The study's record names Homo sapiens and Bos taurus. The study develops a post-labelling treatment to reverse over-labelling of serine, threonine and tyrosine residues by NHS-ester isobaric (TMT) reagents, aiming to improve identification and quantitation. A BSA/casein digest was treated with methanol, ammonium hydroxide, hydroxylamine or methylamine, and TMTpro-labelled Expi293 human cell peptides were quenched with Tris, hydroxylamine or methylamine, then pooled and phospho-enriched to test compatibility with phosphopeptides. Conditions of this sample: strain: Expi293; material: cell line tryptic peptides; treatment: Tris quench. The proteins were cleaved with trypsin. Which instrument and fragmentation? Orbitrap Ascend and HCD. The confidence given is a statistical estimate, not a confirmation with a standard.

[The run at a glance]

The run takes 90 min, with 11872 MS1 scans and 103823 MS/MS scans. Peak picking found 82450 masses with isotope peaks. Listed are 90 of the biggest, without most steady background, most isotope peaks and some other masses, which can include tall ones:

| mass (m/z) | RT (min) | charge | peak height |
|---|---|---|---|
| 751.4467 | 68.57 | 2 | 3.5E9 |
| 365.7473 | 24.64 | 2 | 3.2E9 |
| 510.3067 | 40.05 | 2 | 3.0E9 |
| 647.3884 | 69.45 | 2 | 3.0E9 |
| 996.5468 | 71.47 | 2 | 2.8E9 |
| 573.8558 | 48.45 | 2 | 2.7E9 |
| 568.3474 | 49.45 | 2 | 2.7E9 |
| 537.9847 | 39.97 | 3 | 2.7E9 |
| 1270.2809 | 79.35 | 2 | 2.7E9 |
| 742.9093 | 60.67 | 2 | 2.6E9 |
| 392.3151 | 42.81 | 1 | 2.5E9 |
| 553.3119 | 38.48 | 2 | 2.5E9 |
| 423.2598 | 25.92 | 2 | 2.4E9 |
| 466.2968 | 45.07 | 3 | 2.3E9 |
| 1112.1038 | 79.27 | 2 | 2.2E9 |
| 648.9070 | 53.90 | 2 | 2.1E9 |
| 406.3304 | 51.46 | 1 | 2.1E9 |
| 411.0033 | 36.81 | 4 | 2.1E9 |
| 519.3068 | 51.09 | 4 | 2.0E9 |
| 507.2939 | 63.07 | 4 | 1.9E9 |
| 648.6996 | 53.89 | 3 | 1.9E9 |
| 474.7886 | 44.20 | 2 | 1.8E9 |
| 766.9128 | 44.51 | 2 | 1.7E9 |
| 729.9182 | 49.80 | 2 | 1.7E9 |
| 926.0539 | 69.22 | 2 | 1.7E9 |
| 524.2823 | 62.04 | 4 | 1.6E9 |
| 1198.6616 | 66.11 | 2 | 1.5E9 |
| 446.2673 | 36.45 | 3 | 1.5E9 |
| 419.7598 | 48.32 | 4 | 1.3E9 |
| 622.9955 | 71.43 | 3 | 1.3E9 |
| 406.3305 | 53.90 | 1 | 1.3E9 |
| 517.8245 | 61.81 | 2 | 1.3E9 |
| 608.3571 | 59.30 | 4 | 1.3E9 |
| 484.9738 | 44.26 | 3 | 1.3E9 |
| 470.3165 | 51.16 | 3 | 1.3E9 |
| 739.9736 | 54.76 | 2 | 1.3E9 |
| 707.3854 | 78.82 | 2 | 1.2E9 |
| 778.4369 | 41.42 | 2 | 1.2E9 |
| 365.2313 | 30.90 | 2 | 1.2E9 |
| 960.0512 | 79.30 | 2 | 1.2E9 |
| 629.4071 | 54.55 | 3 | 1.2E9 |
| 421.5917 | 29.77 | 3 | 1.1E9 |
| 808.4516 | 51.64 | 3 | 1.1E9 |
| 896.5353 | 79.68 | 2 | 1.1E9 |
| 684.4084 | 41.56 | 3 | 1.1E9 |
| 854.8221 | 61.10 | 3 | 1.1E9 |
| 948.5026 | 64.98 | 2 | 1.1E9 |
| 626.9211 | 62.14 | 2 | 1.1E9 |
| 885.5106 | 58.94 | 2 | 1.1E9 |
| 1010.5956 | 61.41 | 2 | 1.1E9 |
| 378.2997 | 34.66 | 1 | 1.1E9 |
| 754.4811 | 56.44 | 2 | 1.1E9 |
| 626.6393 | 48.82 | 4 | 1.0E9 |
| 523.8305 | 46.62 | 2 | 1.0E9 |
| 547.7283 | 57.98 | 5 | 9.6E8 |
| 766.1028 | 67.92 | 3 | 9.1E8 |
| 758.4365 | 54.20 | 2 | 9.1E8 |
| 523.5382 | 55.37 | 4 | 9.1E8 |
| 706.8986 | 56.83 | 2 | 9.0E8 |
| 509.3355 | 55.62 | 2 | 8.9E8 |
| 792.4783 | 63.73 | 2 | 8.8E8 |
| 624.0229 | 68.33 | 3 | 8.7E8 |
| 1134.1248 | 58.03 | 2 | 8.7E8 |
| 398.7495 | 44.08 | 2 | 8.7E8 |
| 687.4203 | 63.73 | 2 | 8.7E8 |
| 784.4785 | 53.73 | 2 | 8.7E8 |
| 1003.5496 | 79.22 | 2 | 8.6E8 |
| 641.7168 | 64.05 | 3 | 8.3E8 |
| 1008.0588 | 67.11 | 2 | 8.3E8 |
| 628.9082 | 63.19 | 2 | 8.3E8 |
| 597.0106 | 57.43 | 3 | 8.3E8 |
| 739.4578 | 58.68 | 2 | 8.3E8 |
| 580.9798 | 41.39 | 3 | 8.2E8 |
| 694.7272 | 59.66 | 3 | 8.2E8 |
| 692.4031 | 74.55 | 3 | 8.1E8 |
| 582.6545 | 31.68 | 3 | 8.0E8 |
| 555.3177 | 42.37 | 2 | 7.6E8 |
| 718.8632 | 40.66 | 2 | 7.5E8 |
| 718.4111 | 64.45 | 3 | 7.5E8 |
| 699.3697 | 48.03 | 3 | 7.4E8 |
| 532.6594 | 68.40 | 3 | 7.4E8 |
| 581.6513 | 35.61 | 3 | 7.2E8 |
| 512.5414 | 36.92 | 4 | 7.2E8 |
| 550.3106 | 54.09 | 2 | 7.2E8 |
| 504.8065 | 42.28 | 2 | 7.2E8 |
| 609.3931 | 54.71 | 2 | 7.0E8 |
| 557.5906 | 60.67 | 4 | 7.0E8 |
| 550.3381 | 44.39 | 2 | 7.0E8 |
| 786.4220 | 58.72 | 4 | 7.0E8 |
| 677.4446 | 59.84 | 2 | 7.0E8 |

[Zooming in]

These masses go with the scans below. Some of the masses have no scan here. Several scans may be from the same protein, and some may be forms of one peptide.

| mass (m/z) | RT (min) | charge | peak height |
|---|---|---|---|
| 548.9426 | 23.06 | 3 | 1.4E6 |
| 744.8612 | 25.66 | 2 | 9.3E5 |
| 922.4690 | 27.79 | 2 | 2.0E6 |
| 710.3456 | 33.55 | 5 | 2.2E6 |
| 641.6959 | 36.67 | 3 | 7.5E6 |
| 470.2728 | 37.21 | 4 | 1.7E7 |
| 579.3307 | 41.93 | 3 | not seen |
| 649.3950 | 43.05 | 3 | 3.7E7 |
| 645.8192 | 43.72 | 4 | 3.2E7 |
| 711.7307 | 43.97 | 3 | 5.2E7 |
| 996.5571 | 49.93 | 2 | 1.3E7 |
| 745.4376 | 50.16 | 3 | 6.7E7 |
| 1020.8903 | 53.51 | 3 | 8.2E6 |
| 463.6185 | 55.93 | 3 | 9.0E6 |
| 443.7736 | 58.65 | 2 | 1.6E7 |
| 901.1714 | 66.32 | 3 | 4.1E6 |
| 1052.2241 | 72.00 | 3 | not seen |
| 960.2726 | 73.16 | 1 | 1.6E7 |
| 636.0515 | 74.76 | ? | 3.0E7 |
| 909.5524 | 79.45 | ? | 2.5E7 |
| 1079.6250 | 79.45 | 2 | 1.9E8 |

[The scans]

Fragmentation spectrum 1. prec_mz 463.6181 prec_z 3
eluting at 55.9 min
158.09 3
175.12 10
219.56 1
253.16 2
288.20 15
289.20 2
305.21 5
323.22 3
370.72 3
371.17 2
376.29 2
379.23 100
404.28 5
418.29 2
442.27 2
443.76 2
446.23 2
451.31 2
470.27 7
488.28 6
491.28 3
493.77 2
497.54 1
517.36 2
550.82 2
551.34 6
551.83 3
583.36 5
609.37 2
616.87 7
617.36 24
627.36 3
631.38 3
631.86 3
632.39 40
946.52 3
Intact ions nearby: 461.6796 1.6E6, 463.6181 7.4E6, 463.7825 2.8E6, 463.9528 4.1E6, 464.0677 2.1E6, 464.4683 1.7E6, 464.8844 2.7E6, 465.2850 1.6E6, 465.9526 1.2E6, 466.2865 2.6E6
Marked peaks: 175.12 is y1 +R | 288.20 is y2 +L | 488.28 is y4 +AE | 379.23 is y6²⁺ +LR | 404.28 is b1 +[TMTpro]-V | 517.36 is b2 +I | 632.39 is b3 +D | 551.34 is b7²⁺ | 158.09 is y1-NH3 | 470.27 is y4-H2O | 627.36 is y5-NH3 | 370.72 is y6-NH3²⁺ | 376.29 is a1 | 305.21 is tag ion
Rank 1: [TMTpro]-VIDLRAELR
ID confidence: 99%
Source protein: Scaffold attachment factor B1 (SAFB, Q15424)

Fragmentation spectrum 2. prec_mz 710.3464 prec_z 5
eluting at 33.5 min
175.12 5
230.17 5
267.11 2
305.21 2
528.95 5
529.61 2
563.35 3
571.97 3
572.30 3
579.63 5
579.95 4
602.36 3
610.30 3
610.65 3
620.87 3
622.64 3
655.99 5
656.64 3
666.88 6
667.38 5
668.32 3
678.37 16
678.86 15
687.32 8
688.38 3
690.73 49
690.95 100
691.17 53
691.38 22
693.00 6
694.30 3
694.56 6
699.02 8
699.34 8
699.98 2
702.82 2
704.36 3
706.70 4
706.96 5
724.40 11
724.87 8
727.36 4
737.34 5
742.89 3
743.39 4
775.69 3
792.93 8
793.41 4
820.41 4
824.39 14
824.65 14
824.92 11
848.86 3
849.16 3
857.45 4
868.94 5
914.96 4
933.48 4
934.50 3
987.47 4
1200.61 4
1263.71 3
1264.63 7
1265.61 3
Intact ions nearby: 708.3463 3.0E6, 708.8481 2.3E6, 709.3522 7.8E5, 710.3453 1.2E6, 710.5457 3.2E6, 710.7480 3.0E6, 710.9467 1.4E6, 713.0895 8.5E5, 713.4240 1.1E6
Marked peaks: 175.12 is y1 +R | 602.36 is y9²⁺ | 666.88 is y10²⁺ +E | 724.40 is y11²⁺ +D | 792.93 is y12²⁺ +H | 528.95 is y12³⁺ | 857.45 is y13²⁺ +E | 571.97 is y13³⁺ | 914.96 is y14²⁺ +D | 610.30 is y14³⁺ | 655.99 is y15³⁺ +H | 737.34 is y17³⁺ +DE | 775.69 is y18³⁺ +D | 727.36 is b7²⁺ | 563.35 is b5-H3PO4²⁺ | 620.87 is b6-H3PO4²⁺ | 678.37 is b7-H3PO4²⁺ | 742.89 is b8-H3PO4²⁺ | 868.94 is b10-H3PO4²⁺ | 933.48 is b11-H3PO4²⁺ | 706.96 is p-NH3⁵⁺ | 572.30 is y13³⁺ isotope | 743.39 is b8-H3PO4²⁺ isotope
Rank 1: [TMTpro]-TK[TMTpro]FAS[Phospho]DDEHDEHDENGATGPVK[TMTpro]R
ID confidence: 75%
Runners-up: [TMTpro]-T[Phospho]K[TMTpro]FASDDEHDEHDENGATGPVK[TMTpro]R 25%
The site of the modification is ambiguous.
Source protein: Lupus La protein (SSB, P05455)

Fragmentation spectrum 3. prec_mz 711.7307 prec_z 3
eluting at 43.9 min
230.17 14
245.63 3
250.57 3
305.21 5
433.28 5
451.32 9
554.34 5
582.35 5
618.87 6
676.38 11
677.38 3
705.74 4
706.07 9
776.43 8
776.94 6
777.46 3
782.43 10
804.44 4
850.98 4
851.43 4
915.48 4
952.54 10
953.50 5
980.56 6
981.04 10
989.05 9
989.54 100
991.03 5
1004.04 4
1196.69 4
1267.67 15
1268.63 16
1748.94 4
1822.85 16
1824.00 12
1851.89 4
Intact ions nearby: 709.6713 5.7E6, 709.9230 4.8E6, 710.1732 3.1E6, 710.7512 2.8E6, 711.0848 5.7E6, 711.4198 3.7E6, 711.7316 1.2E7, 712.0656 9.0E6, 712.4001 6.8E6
Marked peaks: 451.32 is y1 +K[TMTpro] | 582.35 is y2 +M | 782.43 is y4 +AE | 1268.63 is y8 | 850.98 is y9²⁺ +K[TMTpro] | 433.28 is b1 +[TMTpro]-Q | 554.34 is b4²⁺ +K[TMTpro]LE | 618.87 is b5²⁺ +E | 676.38 is b6²⁺ +D | 776.43 is b8²⁺ +AE | 705.74 is p-H2O³⁺ | 706.07 is p-NH3³⁺
Rank 1: [TMTpro]-QK[TMTpro]LEEDAEMK[TMTpro]
ID confidence: 99%
Source protein: Lupus La protein (SSB, P05455)

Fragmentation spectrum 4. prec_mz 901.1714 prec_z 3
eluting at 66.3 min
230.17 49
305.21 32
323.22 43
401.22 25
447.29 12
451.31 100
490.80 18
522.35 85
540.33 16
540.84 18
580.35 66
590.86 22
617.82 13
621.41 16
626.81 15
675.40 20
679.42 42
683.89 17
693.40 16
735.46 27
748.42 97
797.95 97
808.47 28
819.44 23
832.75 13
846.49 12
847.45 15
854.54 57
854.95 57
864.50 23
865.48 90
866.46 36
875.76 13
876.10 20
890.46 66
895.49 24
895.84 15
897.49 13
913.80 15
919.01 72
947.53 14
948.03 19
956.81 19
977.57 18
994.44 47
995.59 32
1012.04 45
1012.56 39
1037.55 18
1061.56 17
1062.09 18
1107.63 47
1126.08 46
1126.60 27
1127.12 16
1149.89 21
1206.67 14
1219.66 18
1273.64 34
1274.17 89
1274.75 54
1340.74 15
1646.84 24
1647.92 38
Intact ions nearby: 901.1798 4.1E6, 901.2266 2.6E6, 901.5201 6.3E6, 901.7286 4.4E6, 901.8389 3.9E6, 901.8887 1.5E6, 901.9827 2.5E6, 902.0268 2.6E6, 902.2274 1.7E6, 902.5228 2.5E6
Marked peaks: 451.31 is y1 +K[TMTpro] | 580.35 is y2 +E | 679.42 is y3 +V | 808.47 is y4 +E | 865.48 is y5 +G | 1206.67 is y8 +VLE | 490.80 is b3²⁺ +[TMTpro]-NK[TMTpro]E | 540.33 is b4²⁺ +V | 590.86 is b5²⁺ +T | 683.89 is b6²⁺ +W | 748.42 is b7²⁺ +E | 797.95 is b8²⁺ +V | 919.01 is b10²⁺ +LE | 947.53 is b11²⁺ +G | 1012.04 is b12²⁺ +E | 1061.56 is b13²⁺ +V | 1126.08 is b14²⁺ +E | 895.49 is p-NH3³⁺ | 305.21 is tag ion | 948.03 is b11²⁺ isotope
Rank 1: [TMTpro]-NK[TMTpro]EVTWEVLEGEVEK[TMTpro]
ID confidence: 99%
Source protein: Lupus La protein (SSB, P05455)

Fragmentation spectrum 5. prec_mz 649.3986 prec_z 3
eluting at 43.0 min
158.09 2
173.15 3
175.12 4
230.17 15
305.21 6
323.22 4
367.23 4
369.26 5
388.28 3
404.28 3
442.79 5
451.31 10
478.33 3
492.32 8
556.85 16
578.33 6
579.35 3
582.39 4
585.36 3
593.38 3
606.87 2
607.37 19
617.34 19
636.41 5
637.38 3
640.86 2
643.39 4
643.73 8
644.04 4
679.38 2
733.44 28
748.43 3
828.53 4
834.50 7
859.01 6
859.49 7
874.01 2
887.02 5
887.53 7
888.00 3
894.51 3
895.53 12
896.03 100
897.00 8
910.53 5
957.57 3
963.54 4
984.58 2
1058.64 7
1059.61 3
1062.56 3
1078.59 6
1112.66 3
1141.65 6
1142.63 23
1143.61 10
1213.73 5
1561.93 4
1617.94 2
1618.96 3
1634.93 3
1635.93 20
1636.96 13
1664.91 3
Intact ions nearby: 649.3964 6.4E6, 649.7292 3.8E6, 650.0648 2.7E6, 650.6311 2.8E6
Marked peaks: 451.31 is y1 +K[TMTpro] | 733.44 is y4 +PGQ | 367.23 is y4²⁺ | 834.50 is y5 +T | 963.54 is y6 +E | 369.26 is b1²⁺ +[TMTpro]-K[TMTpro] | 442.79 is b2²⁺ +F | 492.32 is b3²⁺ +V | 556.85 is b4²⁺ +E | 1213.73 is b5 +T | 607.37 is b5²⁺ | 748.43 is b8²⁺ +PGQ | 643.39 is p-H2O³⁺ | 643.73 is p-NH3³⁺
Rank 1: [TMTpro]-K[TMTpro]FVETPGQK[TMTpro]
ID confidence: 99%
Source protein: Lupus La protein (SSB, P05455)

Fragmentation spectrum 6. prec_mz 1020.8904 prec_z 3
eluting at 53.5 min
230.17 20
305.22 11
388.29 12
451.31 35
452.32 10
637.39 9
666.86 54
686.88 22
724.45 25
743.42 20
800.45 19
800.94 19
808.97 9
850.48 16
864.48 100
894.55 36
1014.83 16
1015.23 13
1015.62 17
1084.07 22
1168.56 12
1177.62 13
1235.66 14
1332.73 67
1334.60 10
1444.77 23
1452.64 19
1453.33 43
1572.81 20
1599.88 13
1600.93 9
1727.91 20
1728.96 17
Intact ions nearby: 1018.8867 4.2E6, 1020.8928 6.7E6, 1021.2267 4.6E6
Marked peaks: 451.31 is y1 +K[TMTpro] | 724.45 is y4 +SSV | 894.55 is y6 +GI | 1235.66 is y9 +PED | 1332.73 is y10 +P | 666.86 is y10²⁺ | 686.88 is b7²⁺ | 743.42 is b8²⁺ +L | 1599.88 is b9 +N | 800.45 is b9²⁺ | 1727.91 is b10 +Q | 864.48 is b10²⁺
Rank 1: [TMTpro]-TGSNEFK[TMTpro]LNQPPEDGISSVK[TMTpro] picked at isotope +1
ID confidence: 90%
Source protein: Mitotic checkpoint protein BUB3 (BUB3, O43684)

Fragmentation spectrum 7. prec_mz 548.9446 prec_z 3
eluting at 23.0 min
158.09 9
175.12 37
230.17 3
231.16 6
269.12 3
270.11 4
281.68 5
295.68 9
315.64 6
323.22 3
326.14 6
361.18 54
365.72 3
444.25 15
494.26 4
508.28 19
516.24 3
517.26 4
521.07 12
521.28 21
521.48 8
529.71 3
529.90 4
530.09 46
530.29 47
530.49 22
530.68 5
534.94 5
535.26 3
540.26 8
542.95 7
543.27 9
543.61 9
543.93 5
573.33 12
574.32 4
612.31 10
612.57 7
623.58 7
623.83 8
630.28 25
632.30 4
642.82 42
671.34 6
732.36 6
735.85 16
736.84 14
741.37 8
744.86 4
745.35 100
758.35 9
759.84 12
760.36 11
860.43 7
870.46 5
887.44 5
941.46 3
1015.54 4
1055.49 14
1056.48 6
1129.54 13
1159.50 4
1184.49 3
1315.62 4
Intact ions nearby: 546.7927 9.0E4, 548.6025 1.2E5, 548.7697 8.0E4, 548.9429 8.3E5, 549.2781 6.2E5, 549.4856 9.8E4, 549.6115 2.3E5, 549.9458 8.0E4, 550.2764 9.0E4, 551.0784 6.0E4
Marked peaks: 175.12 is y1 +R | 361.18 is y3 +GE | 630.28 is y6 +PGD | 315.64 is y6²⁺ | 758.35 is y7 +Q | 1184.49 is y11 | 231.16 is b1²⁺ +[TMTpro]-R | 295.68 is b2²⁺ +E | 444.25 is b5²⁺ +PAE | 1015.54 is b6 +Q | 508.28 is b6²⁺ | 642.82 is b9²⁺ +PGD | 671.34 is b10²⁺ +G | 735.85 is b11²⁺ +E | 158.09 is y1-NH3 | 573.33 is b2-NH3 | 870.46 is b5-NH3 | 542.95 is p-H2O³⁺ | 543.27 is p-NH3³⁺ | 270.11 is int. PGD
Rank 1: [TMTpro]-REPAEQPGDGER
ID confidence: 99%
Source protein: Scaffold attachment factor B1 (SAFB, Q15424) (or a close relative)

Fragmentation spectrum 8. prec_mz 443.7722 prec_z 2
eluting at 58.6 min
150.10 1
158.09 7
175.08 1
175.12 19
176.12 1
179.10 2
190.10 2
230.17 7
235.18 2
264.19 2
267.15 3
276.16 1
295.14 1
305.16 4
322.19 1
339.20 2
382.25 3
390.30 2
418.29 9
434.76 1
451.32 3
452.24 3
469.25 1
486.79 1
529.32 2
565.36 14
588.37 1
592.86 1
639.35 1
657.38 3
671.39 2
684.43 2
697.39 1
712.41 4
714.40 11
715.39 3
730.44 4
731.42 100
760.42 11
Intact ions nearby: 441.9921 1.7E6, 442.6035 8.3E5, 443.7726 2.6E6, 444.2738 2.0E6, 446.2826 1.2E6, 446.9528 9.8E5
Marked peaks: -
Rank 1: unidentified

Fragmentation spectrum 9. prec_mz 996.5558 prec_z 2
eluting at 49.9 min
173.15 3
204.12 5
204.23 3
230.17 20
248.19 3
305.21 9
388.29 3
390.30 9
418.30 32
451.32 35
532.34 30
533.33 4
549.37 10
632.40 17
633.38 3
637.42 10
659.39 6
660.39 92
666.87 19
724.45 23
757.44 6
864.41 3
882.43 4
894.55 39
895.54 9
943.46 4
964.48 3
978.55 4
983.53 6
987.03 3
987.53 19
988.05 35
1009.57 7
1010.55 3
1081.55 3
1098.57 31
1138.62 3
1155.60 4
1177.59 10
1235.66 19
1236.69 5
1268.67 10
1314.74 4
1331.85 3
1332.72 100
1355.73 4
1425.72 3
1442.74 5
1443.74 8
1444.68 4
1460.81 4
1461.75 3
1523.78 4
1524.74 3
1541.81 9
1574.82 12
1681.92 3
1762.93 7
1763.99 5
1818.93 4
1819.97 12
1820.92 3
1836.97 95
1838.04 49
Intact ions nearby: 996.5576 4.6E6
Marked peaks: 451.32 is y1 +K[TMTpro] | 637.42 is y3 +SV | 724.45 is y4 +S | 894.55 is y6 +GI | 1009.57 is y7 +D | 1138.62 is y8 +E | 1235.66 is y9 +P | 1332.72 is y10 +P | 666.87 is y10²⁺ | 1460.81 is y11 +Q | 1574.82 is y12 +N | 418.30 is b1 +[TMTpro]-L | 532.34 is b2 +N | 660.39 is b3 +Q | 757.44 is b4 +P | 983.53 is b6 +PE | 1098.57 is b7 +D | 1155.60 is b8 +G | 1268.67 is b9 +I | 1355.73 is b10 +S | 1442.74 is b11 +S | 1541.81 is b12 +V | 1314.74 is y10-H2O | 1443.74 is y11-NH3 | 1081.55 is b7-NH3 | 1425.72 is b11-NH3 | 1523.78 is b12-H2O | 390.30 is a1 | 632.40 is a3 | 987.53 is p-H2O²⁺ | 988.05 is p-NH3²⁺ | 305.21 is tag ion
Rank 1: [TMTpro]-LNQPPEDGISSVK[TMTpro]
ID confidence: 99%
Source protein: Mitotic checkpoint protein BUB3 (BUB3, O43684)

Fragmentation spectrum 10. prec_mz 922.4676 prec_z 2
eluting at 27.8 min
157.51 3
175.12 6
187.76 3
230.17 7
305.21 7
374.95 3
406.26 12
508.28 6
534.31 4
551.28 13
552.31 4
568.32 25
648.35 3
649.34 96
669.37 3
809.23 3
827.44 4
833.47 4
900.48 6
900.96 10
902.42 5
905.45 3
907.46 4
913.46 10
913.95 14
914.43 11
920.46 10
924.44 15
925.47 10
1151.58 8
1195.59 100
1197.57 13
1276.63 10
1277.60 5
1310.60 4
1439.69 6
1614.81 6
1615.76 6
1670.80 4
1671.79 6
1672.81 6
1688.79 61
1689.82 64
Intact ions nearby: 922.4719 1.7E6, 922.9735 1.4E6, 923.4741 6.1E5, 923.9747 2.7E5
Marked peaks: 175.12 is y1 +R | 568.32 is y5 | 669.37 is y6 +T | 827.44 is y8 +GT | 1195.59 is y12 | 406.26 is b1 +[TMTpro]-T | 649.34 is b3 +QD | 920.46 is b6 +PSS | 1276.63 is b10 | 907.46 is y9-NH3 | 913.46 is p-H2O²⁺ | 913.95 is p-NH3²⁺ | 551.28 is int. PGTTPP | 305.21 is tag ion
Rank 1: [TMTpro]-TQDPSSPGTTPPQAR
ID confidence: 99%
Source protein: Chromatin assembly factor 1 subunit B (CHAF1B, Q13112)

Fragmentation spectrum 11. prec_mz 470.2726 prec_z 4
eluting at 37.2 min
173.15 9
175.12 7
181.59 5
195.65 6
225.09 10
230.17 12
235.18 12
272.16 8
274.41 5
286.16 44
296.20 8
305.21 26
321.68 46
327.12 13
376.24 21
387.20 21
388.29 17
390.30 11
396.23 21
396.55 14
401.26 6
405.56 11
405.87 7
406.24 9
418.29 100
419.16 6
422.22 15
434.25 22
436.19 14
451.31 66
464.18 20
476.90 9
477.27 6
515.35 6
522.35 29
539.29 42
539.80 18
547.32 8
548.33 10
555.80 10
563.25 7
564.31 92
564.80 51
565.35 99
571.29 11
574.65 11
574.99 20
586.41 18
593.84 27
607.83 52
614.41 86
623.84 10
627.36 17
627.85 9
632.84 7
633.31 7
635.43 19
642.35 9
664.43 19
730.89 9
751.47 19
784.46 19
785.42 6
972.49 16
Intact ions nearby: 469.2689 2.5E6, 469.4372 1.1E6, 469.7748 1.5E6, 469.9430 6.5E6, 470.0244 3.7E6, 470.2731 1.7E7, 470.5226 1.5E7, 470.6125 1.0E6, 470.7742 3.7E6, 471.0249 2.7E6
Marked peaks: 451.31 is y1 +K[TMTpro] | 565.35 is y2 +N | 664.43 is y3 +V | 564.31 is y7²⁺ | 632.84 is y8²⁺ +H | 422.22 is y8³⁺ | 730.89 is y10²⁺ +PV | 418.29 is b1 +[TMTpro]-I | 515.35 is b2 +P | 614.41 is b3 +V | 751.47 is b4 +H | 376.24 is b4²⁺ | 539.29 is b7²⁺ +PND | 607.83 is b8²⁺ +H | 405.56 is b8³⁺ | 548.33 is y2-NH3 | 784.46 is y4-NH3 | 555.80 is y7-NH3²⁺ | 623.84 is y8-H2O²⁺ | 390.30 is a1 | 586.41 is a3 | 327.12 is int. PND | 464.18 is int. HPND | 563.25 is int. PNDHV | 305.21 is tag ion
Rank 1: [TMTpro]-IPVHPNDHVNK[TMTpro]
ID confidence: 99%
Source protein: Fumarate hydratase, mitochondrial (FH, P07954)

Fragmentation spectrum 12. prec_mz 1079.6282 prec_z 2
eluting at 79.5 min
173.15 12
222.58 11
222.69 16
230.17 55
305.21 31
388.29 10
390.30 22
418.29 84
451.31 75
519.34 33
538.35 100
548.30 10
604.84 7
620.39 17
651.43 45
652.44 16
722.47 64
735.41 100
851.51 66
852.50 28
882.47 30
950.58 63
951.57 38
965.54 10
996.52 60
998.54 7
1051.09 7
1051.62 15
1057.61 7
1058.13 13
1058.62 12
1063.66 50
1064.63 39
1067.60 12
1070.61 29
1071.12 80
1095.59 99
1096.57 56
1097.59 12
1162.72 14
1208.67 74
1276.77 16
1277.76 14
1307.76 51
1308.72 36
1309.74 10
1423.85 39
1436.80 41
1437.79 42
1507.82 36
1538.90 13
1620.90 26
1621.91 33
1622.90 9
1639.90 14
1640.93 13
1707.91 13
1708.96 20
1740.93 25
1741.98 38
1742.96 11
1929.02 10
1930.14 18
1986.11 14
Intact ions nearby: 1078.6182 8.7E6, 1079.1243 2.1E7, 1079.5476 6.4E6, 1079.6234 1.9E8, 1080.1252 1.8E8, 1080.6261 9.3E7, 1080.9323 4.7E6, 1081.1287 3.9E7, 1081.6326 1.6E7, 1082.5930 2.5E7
Marked peaks: 451.31 is y1 +K[TMTpro] | 538.35 is y2 +S | 651.43 is y3 +L | 722.47 is y4 +A | 851.51 is y5 +E | 950.58 is y6 +V | 1063.66 is y7 +I | 1162.72 is y8 +V | 1276.77 is y9 +N | 1423.85 is y10 +F | 1639.90 is y12 +TD | 1740.93 is y13 +T | 418.29 is b1 +[TMTpro]-L | 519.34 is b2 +T | 620.39 is b3 +T | 735.41 is b4 +D | 882.47 is b5 +F | 996.52 is b6 +N | 1095.59 is b7 +V | 1208.67 is b8 +I | 1307.76 is b9 +V | 1436.80 is b10 +E | 1507.82 is b11 +A | 1620.90 is b12 +L | 1707.91 is b13 +S | 1621.91 is y12-H2O | 1622.90 is y12-NH3 | 390.30 is a1 | 1067.60 is a7 | 1070.61 is p-H2O²⁺ | 1071.12 is p-NH3²⁺ | 305.21 is tag ion | 1437.79 is b10 isotope
Rank 1: [TMTpro]-LTTDFNVIVEALSK[TMTpro]
ID confidence: 99%
Source protein: Lupus La protein (SSB, P05455)

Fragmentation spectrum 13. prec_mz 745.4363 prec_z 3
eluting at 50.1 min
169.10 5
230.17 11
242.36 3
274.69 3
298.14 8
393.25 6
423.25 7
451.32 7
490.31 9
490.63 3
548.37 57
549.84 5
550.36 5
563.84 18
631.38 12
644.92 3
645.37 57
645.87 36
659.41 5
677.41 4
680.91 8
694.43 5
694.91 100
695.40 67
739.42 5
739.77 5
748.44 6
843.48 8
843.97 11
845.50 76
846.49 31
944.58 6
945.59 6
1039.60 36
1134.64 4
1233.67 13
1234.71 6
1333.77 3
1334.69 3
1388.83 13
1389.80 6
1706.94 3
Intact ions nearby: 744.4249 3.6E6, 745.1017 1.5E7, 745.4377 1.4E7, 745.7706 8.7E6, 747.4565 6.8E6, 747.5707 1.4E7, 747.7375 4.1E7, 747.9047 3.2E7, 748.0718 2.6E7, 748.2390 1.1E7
Marked peaks: -
Rank 1: no reliable match

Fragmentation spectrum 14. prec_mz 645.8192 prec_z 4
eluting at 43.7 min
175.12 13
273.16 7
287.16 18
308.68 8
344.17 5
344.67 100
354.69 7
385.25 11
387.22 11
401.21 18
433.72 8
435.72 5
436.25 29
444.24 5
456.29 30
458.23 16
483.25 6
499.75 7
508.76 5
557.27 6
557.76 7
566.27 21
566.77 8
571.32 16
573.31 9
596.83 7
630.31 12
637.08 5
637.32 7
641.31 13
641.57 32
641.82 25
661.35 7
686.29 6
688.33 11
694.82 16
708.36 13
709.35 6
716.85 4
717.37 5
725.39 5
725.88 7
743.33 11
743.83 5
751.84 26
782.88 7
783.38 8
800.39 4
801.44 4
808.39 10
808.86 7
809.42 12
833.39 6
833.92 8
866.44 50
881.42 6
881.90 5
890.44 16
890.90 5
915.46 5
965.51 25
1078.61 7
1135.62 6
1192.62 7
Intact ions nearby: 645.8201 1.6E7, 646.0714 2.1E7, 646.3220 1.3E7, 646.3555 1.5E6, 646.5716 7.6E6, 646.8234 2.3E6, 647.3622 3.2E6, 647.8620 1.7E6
Marked peaks: 175.12 is y1 +R | 385.25 is y3 +PI | 456.29 is y4 +A | 571.32 is y5 +D | 708.36 is y6 +H | 354.69 is y6²⁺ | 809.42 is y7 +T | 866.44 is y8 +G | 433.72 is y8²⁺ | 965.51 is y9 +V | 483.25 is y9²⁺ | 1078.61 is y10 +L | 1192.62 is y11 +N | 596.83 is y11²⁺ | 661.35 is y12²⁺ +E | 725.39 is y13²⁺ +Q | 782.88 is y14²⁺ +D | 833.39 is y15²⁺ +T | 890.44 is y16²⁺ +N | 436.25 is b1 +[TMTpro]-M | 573.31 is b2 +H | 287.16 is b2²⁺ | 688.33 is b3 +D | 344.67 is b3²⁺ | 401.21 is b4²⁺ +L | 915.46 is b5 +N | 458.23 is b5²⁺ | 508.76 is b6²⁺ +T | 566.27 is b7²⁺ +D | 630.31 is b8²⁺ +Q | 694.82 is b9²⁺ +E | 751.84 is b10²⁺ +N | 808.39 is b11²⁺ +L | 716.85 is y13-NH3²⁺ | 881.42 is y16-H2O²⁺ | 881.90 is y16-NH3²⁺ | 499.75 is b6-H2O²⁺ | 557.27 is b7-H2O²⁺ | 557.76 is b7-NH3²⁺ | 743.33 is b10-NH3²⁺ | 641.31 is p-H2O⁴⁺ | 641.57 is p-NH3⁴⁺ | 641.82 is p-NH3⁴⁺ isotope | 783.38 is y14²⁺ isotope
Rank 1: [TMTpro]-MHDLNTDQENLVGTHDAPIR
ID confidence: 99%
Source protein: Mitotic checkpoint protein BUB3 (BUB3, O43684)

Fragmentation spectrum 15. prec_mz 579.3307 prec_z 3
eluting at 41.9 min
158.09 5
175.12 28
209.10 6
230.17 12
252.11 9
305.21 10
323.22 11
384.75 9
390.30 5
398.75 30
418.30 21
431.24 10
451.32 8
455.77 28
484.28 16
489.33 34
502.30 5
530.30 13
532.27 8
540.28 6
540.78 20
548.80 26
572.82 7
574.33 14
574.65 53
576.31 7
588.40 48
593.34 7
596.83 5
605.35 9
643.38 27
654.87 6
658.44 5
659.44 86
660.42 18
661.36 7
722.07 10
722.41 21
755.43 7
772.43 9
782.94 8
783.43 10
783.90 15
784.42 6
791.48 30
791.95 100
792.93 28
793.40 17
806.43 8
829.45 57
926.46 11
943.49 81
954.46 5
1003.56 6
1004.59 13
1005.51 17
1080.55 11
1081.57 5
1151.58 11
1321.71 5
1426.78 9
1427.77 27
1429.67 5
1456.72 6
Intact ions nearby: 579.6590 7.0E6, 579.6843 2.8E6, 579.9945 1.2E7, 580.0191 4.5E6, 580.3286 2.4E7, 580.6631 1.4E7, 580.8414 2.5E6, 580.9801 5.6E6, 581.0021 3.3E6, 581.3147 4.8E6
Marked peaks: -
Rank 1: no reliable match

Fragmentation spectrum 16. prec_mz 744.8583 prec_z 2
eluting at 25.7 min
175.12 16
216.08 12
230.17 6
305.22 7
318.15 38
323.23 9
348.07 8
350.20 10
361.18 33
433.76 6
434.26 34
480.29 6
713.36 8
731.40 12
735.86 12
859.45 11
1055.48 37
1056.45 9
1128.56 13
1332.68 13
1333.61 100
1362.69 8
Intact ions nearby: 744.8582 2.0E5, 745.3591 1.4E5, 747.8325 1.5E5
Marked peaks: 175.12 is y1 +R | 361.18 is y3 +GE | 1055.48 is y10 | 434.26 is b1 +[TMTpro]-E | 731.40 is b4 +PAE | 859.45 is b5 +Q | 1128.56 is b8 +PGD | 735.86 is p-H2O²⁺ | 305.22 is tag ion
Rank 1: [TMTpro]-EPAEQPGDGER
ID confidence: 99%
Source protein: Scaffold attachment factor B1 (SAFB, Q15424) (or a close relative)

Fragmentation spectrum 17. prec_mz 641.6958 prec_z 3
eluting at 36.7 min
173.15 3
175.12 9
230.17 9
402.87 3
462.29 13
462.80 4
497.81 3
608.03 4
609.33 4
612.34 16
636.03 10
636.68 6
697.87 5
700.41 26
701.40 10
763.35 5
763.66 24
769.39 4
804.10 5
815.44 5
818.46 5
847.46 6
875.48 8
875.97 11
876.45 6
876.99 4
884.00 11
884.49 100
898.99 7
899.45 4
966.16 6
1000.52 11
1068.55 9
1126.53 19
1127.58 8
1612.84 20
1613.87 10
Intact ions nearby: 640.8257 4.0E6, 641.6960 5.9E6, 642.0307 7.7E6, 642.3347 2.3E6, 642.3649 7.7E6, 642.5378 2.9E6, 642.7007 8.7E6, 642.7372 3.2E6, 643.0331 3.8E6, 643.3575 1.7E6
Marked peaks: 175.12 is y1 +R | 700.41 is y6 | 815.44 is y7 +N[Deamidated] | 1000.52 is y9 +AN | 462.29 is b3²⁺ +[TMTpro]-AK[TMTpro]D | 497.81 is b4²⁺ +A | 612.34 is b6²⁺ +NN[Deamidated] | 697.87 is b8²⁺ +GN | 636.03 is p-NH3³⁺
Rank 1: [TMTpro]-AK[TMTpro]DANN[Deamidated]GNLQLR
ID confidence: 98%
Source protein: Lupus La protein (SSB, P05455)

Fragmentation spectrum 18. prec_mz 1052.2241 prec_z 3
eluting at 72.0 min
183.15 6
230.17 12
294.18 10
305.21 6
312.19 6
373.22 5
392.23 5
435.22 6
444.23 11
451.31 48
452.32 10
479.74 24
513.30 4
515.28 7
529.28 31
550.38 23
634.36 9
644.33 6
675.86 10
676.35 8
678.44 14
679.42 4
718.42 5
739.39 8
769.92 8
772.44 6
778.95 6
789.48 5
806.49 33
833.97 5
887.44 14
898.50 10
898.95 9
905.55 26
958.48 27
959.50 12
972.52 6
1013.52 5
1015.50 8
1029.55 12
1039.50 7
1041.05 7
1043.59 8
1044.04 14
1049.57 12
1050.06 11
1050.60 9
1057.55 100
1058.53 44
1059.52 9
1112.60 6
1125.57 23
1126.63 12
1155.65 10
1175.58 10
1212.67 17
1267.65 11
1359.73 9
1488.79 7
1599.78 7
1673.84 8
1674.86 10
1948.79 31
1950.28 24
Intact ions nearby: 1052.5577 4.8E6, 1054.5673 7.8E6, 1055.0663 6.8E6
Marked peaks: 451.31 is y1 +K[TMTpro] | 550.38 is y2 +V | 678.44 is y3 +Q | 806.49 is y4 +Q | 905.55 is y5 +V | 1212.67 is y8 +SGY | 1359.73 is y9 +F | 1488.79 is y10 +E | 1673.84 is y12 +GQ | 1049.57 is y16²⁺ | 887.44 is b5 | 444.23 is b5²⁺ | 958.48 is b6 +A | 479.74 is b6²⁺ | 1057.55 is b7 +V | 529.28 is b7²⁺ | 634.36 is b9²⁺ +PL | 769.92 is b12²⁺ +TLG | 833.97 is b13²⁺ +Q | 898.50 is b14²⁺ +E | 1015.50 is b16²⁺ +FS | 1044.04 is b17²⁺ +G | 1125.57 is b18²⁺ +Y | 789.48 is y4-NH3 | 1041.05 is y16-NH3²⁺ | 435.22 is b5-H2O²⁺ | 675.86 is b10-H2O²⁺ | 676.35 is b10-NH3²⁺
Rank 1: [TMTpro]-THTQDAVPLTLGQEFSGYVQQVK[TMTpro]
ID confidence: 99%
Source protein: Fumarate hydratase, mitochondrial (FH, P07954)

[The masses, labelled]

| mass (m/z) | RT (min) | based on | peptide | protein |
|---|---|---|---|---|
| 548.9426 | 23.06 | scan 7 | [TMTpro]-REPAEQPGDGER | SAFB (or a close relative) |
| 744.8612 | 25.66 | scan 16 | [TMTpro]-EPAEQPGDGER | SAFB (or a close relative) |
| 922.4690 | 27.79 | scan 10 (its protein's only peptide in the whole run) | [TMTpro]-TQDPSSPGTTPPQAR | CHAF1B (rests on one peptide) |
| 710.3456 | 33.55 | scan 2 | [TMTpro]-TK[TMTpro]FAS[Phospho]DDEHDEHDENGATGPVK[TMTpro]R (site uncertain) | SSB |
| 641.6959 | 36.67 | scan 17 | [TMTpro]-AK[TMTpro]DANN[Deamidated]GNLQLR | SSB |
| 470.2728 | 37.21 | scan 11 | [TMTpro]-IPVHPNDHVNK[TMTpro] | FH |
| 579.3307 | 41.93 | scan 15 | unassigned | - |
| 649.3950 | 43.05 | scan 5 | [TMTpro]-K[TMTpro]FVETPGQK[TMTpro] | SSB |
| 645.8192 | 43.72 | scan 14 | [TMTpro]-MHDLNTDQENLVGTHDAPIR | BUB3 |
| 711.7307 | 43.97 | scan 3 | [TMTpro]-QK[TMTpro]LEEDAEMK[TMTpro] | SSB |
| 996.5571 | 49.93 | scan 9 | [TMTpro]-LNQPPEDGISSVK[TMTpro] | BUB3 |
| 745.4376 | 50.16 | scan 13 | unassigned | - |
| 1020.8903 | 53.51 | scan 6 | [TMTpro]-TGSNEFK[TMTpro]LNQPPEDGISSVK[TMTpro] picked at isotope +1 | BUB3 |
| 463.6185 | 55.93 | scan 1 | [TMTpro]-VIDLRAELR | SAFB |
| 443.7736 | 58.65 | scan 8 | unassigned | - |
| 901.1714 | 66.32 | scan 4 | [TMTpro]-NK[TMTpro]EVTWEVLEGEVEK[TMTpro] | SSB |
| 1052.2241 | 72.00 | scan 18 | [TMTpro]-THTQDAVPLTLGQEFSGYVQQVK[TMTpro] | FH |
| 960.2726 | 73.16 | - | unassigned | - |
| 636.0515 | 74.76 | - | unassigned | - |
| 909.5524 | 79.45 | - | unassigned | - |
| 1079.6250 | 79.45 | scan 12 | [TMTpro]-LTTDFNVIVEALSK[TMTpro] | SSB |

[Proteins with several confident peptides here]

- Scans 1, 7 and 16: 3 peptides of Scaffold attachment factor B1 (SAFB, Q15424). These scans cover residues 36-44 and 295-306 of its 915 residues. 2 of the peptides could also come from a close relative.
- Scans 2, 3, 4, 5, 12 and 17: 6 peptides of Lupus La protein (SSB, P05455). These scans cover residues 61-74, 166-174, 215-224, 286-312 and 362-384 of its 408 residues.
- Scans 6, 9 and 14: 3 peptides of Mitotic checkpoint protein BUB3 (BUB3, O43684). These scans cover residues 2-21 and 81-100 of its 328 residues.
- Scans 11 and 18: 2 peptides of Fumarate hydratase, mitochondrial (FH, P07954). These scans cover residues 173-183 and 234-256 of its 510 residues.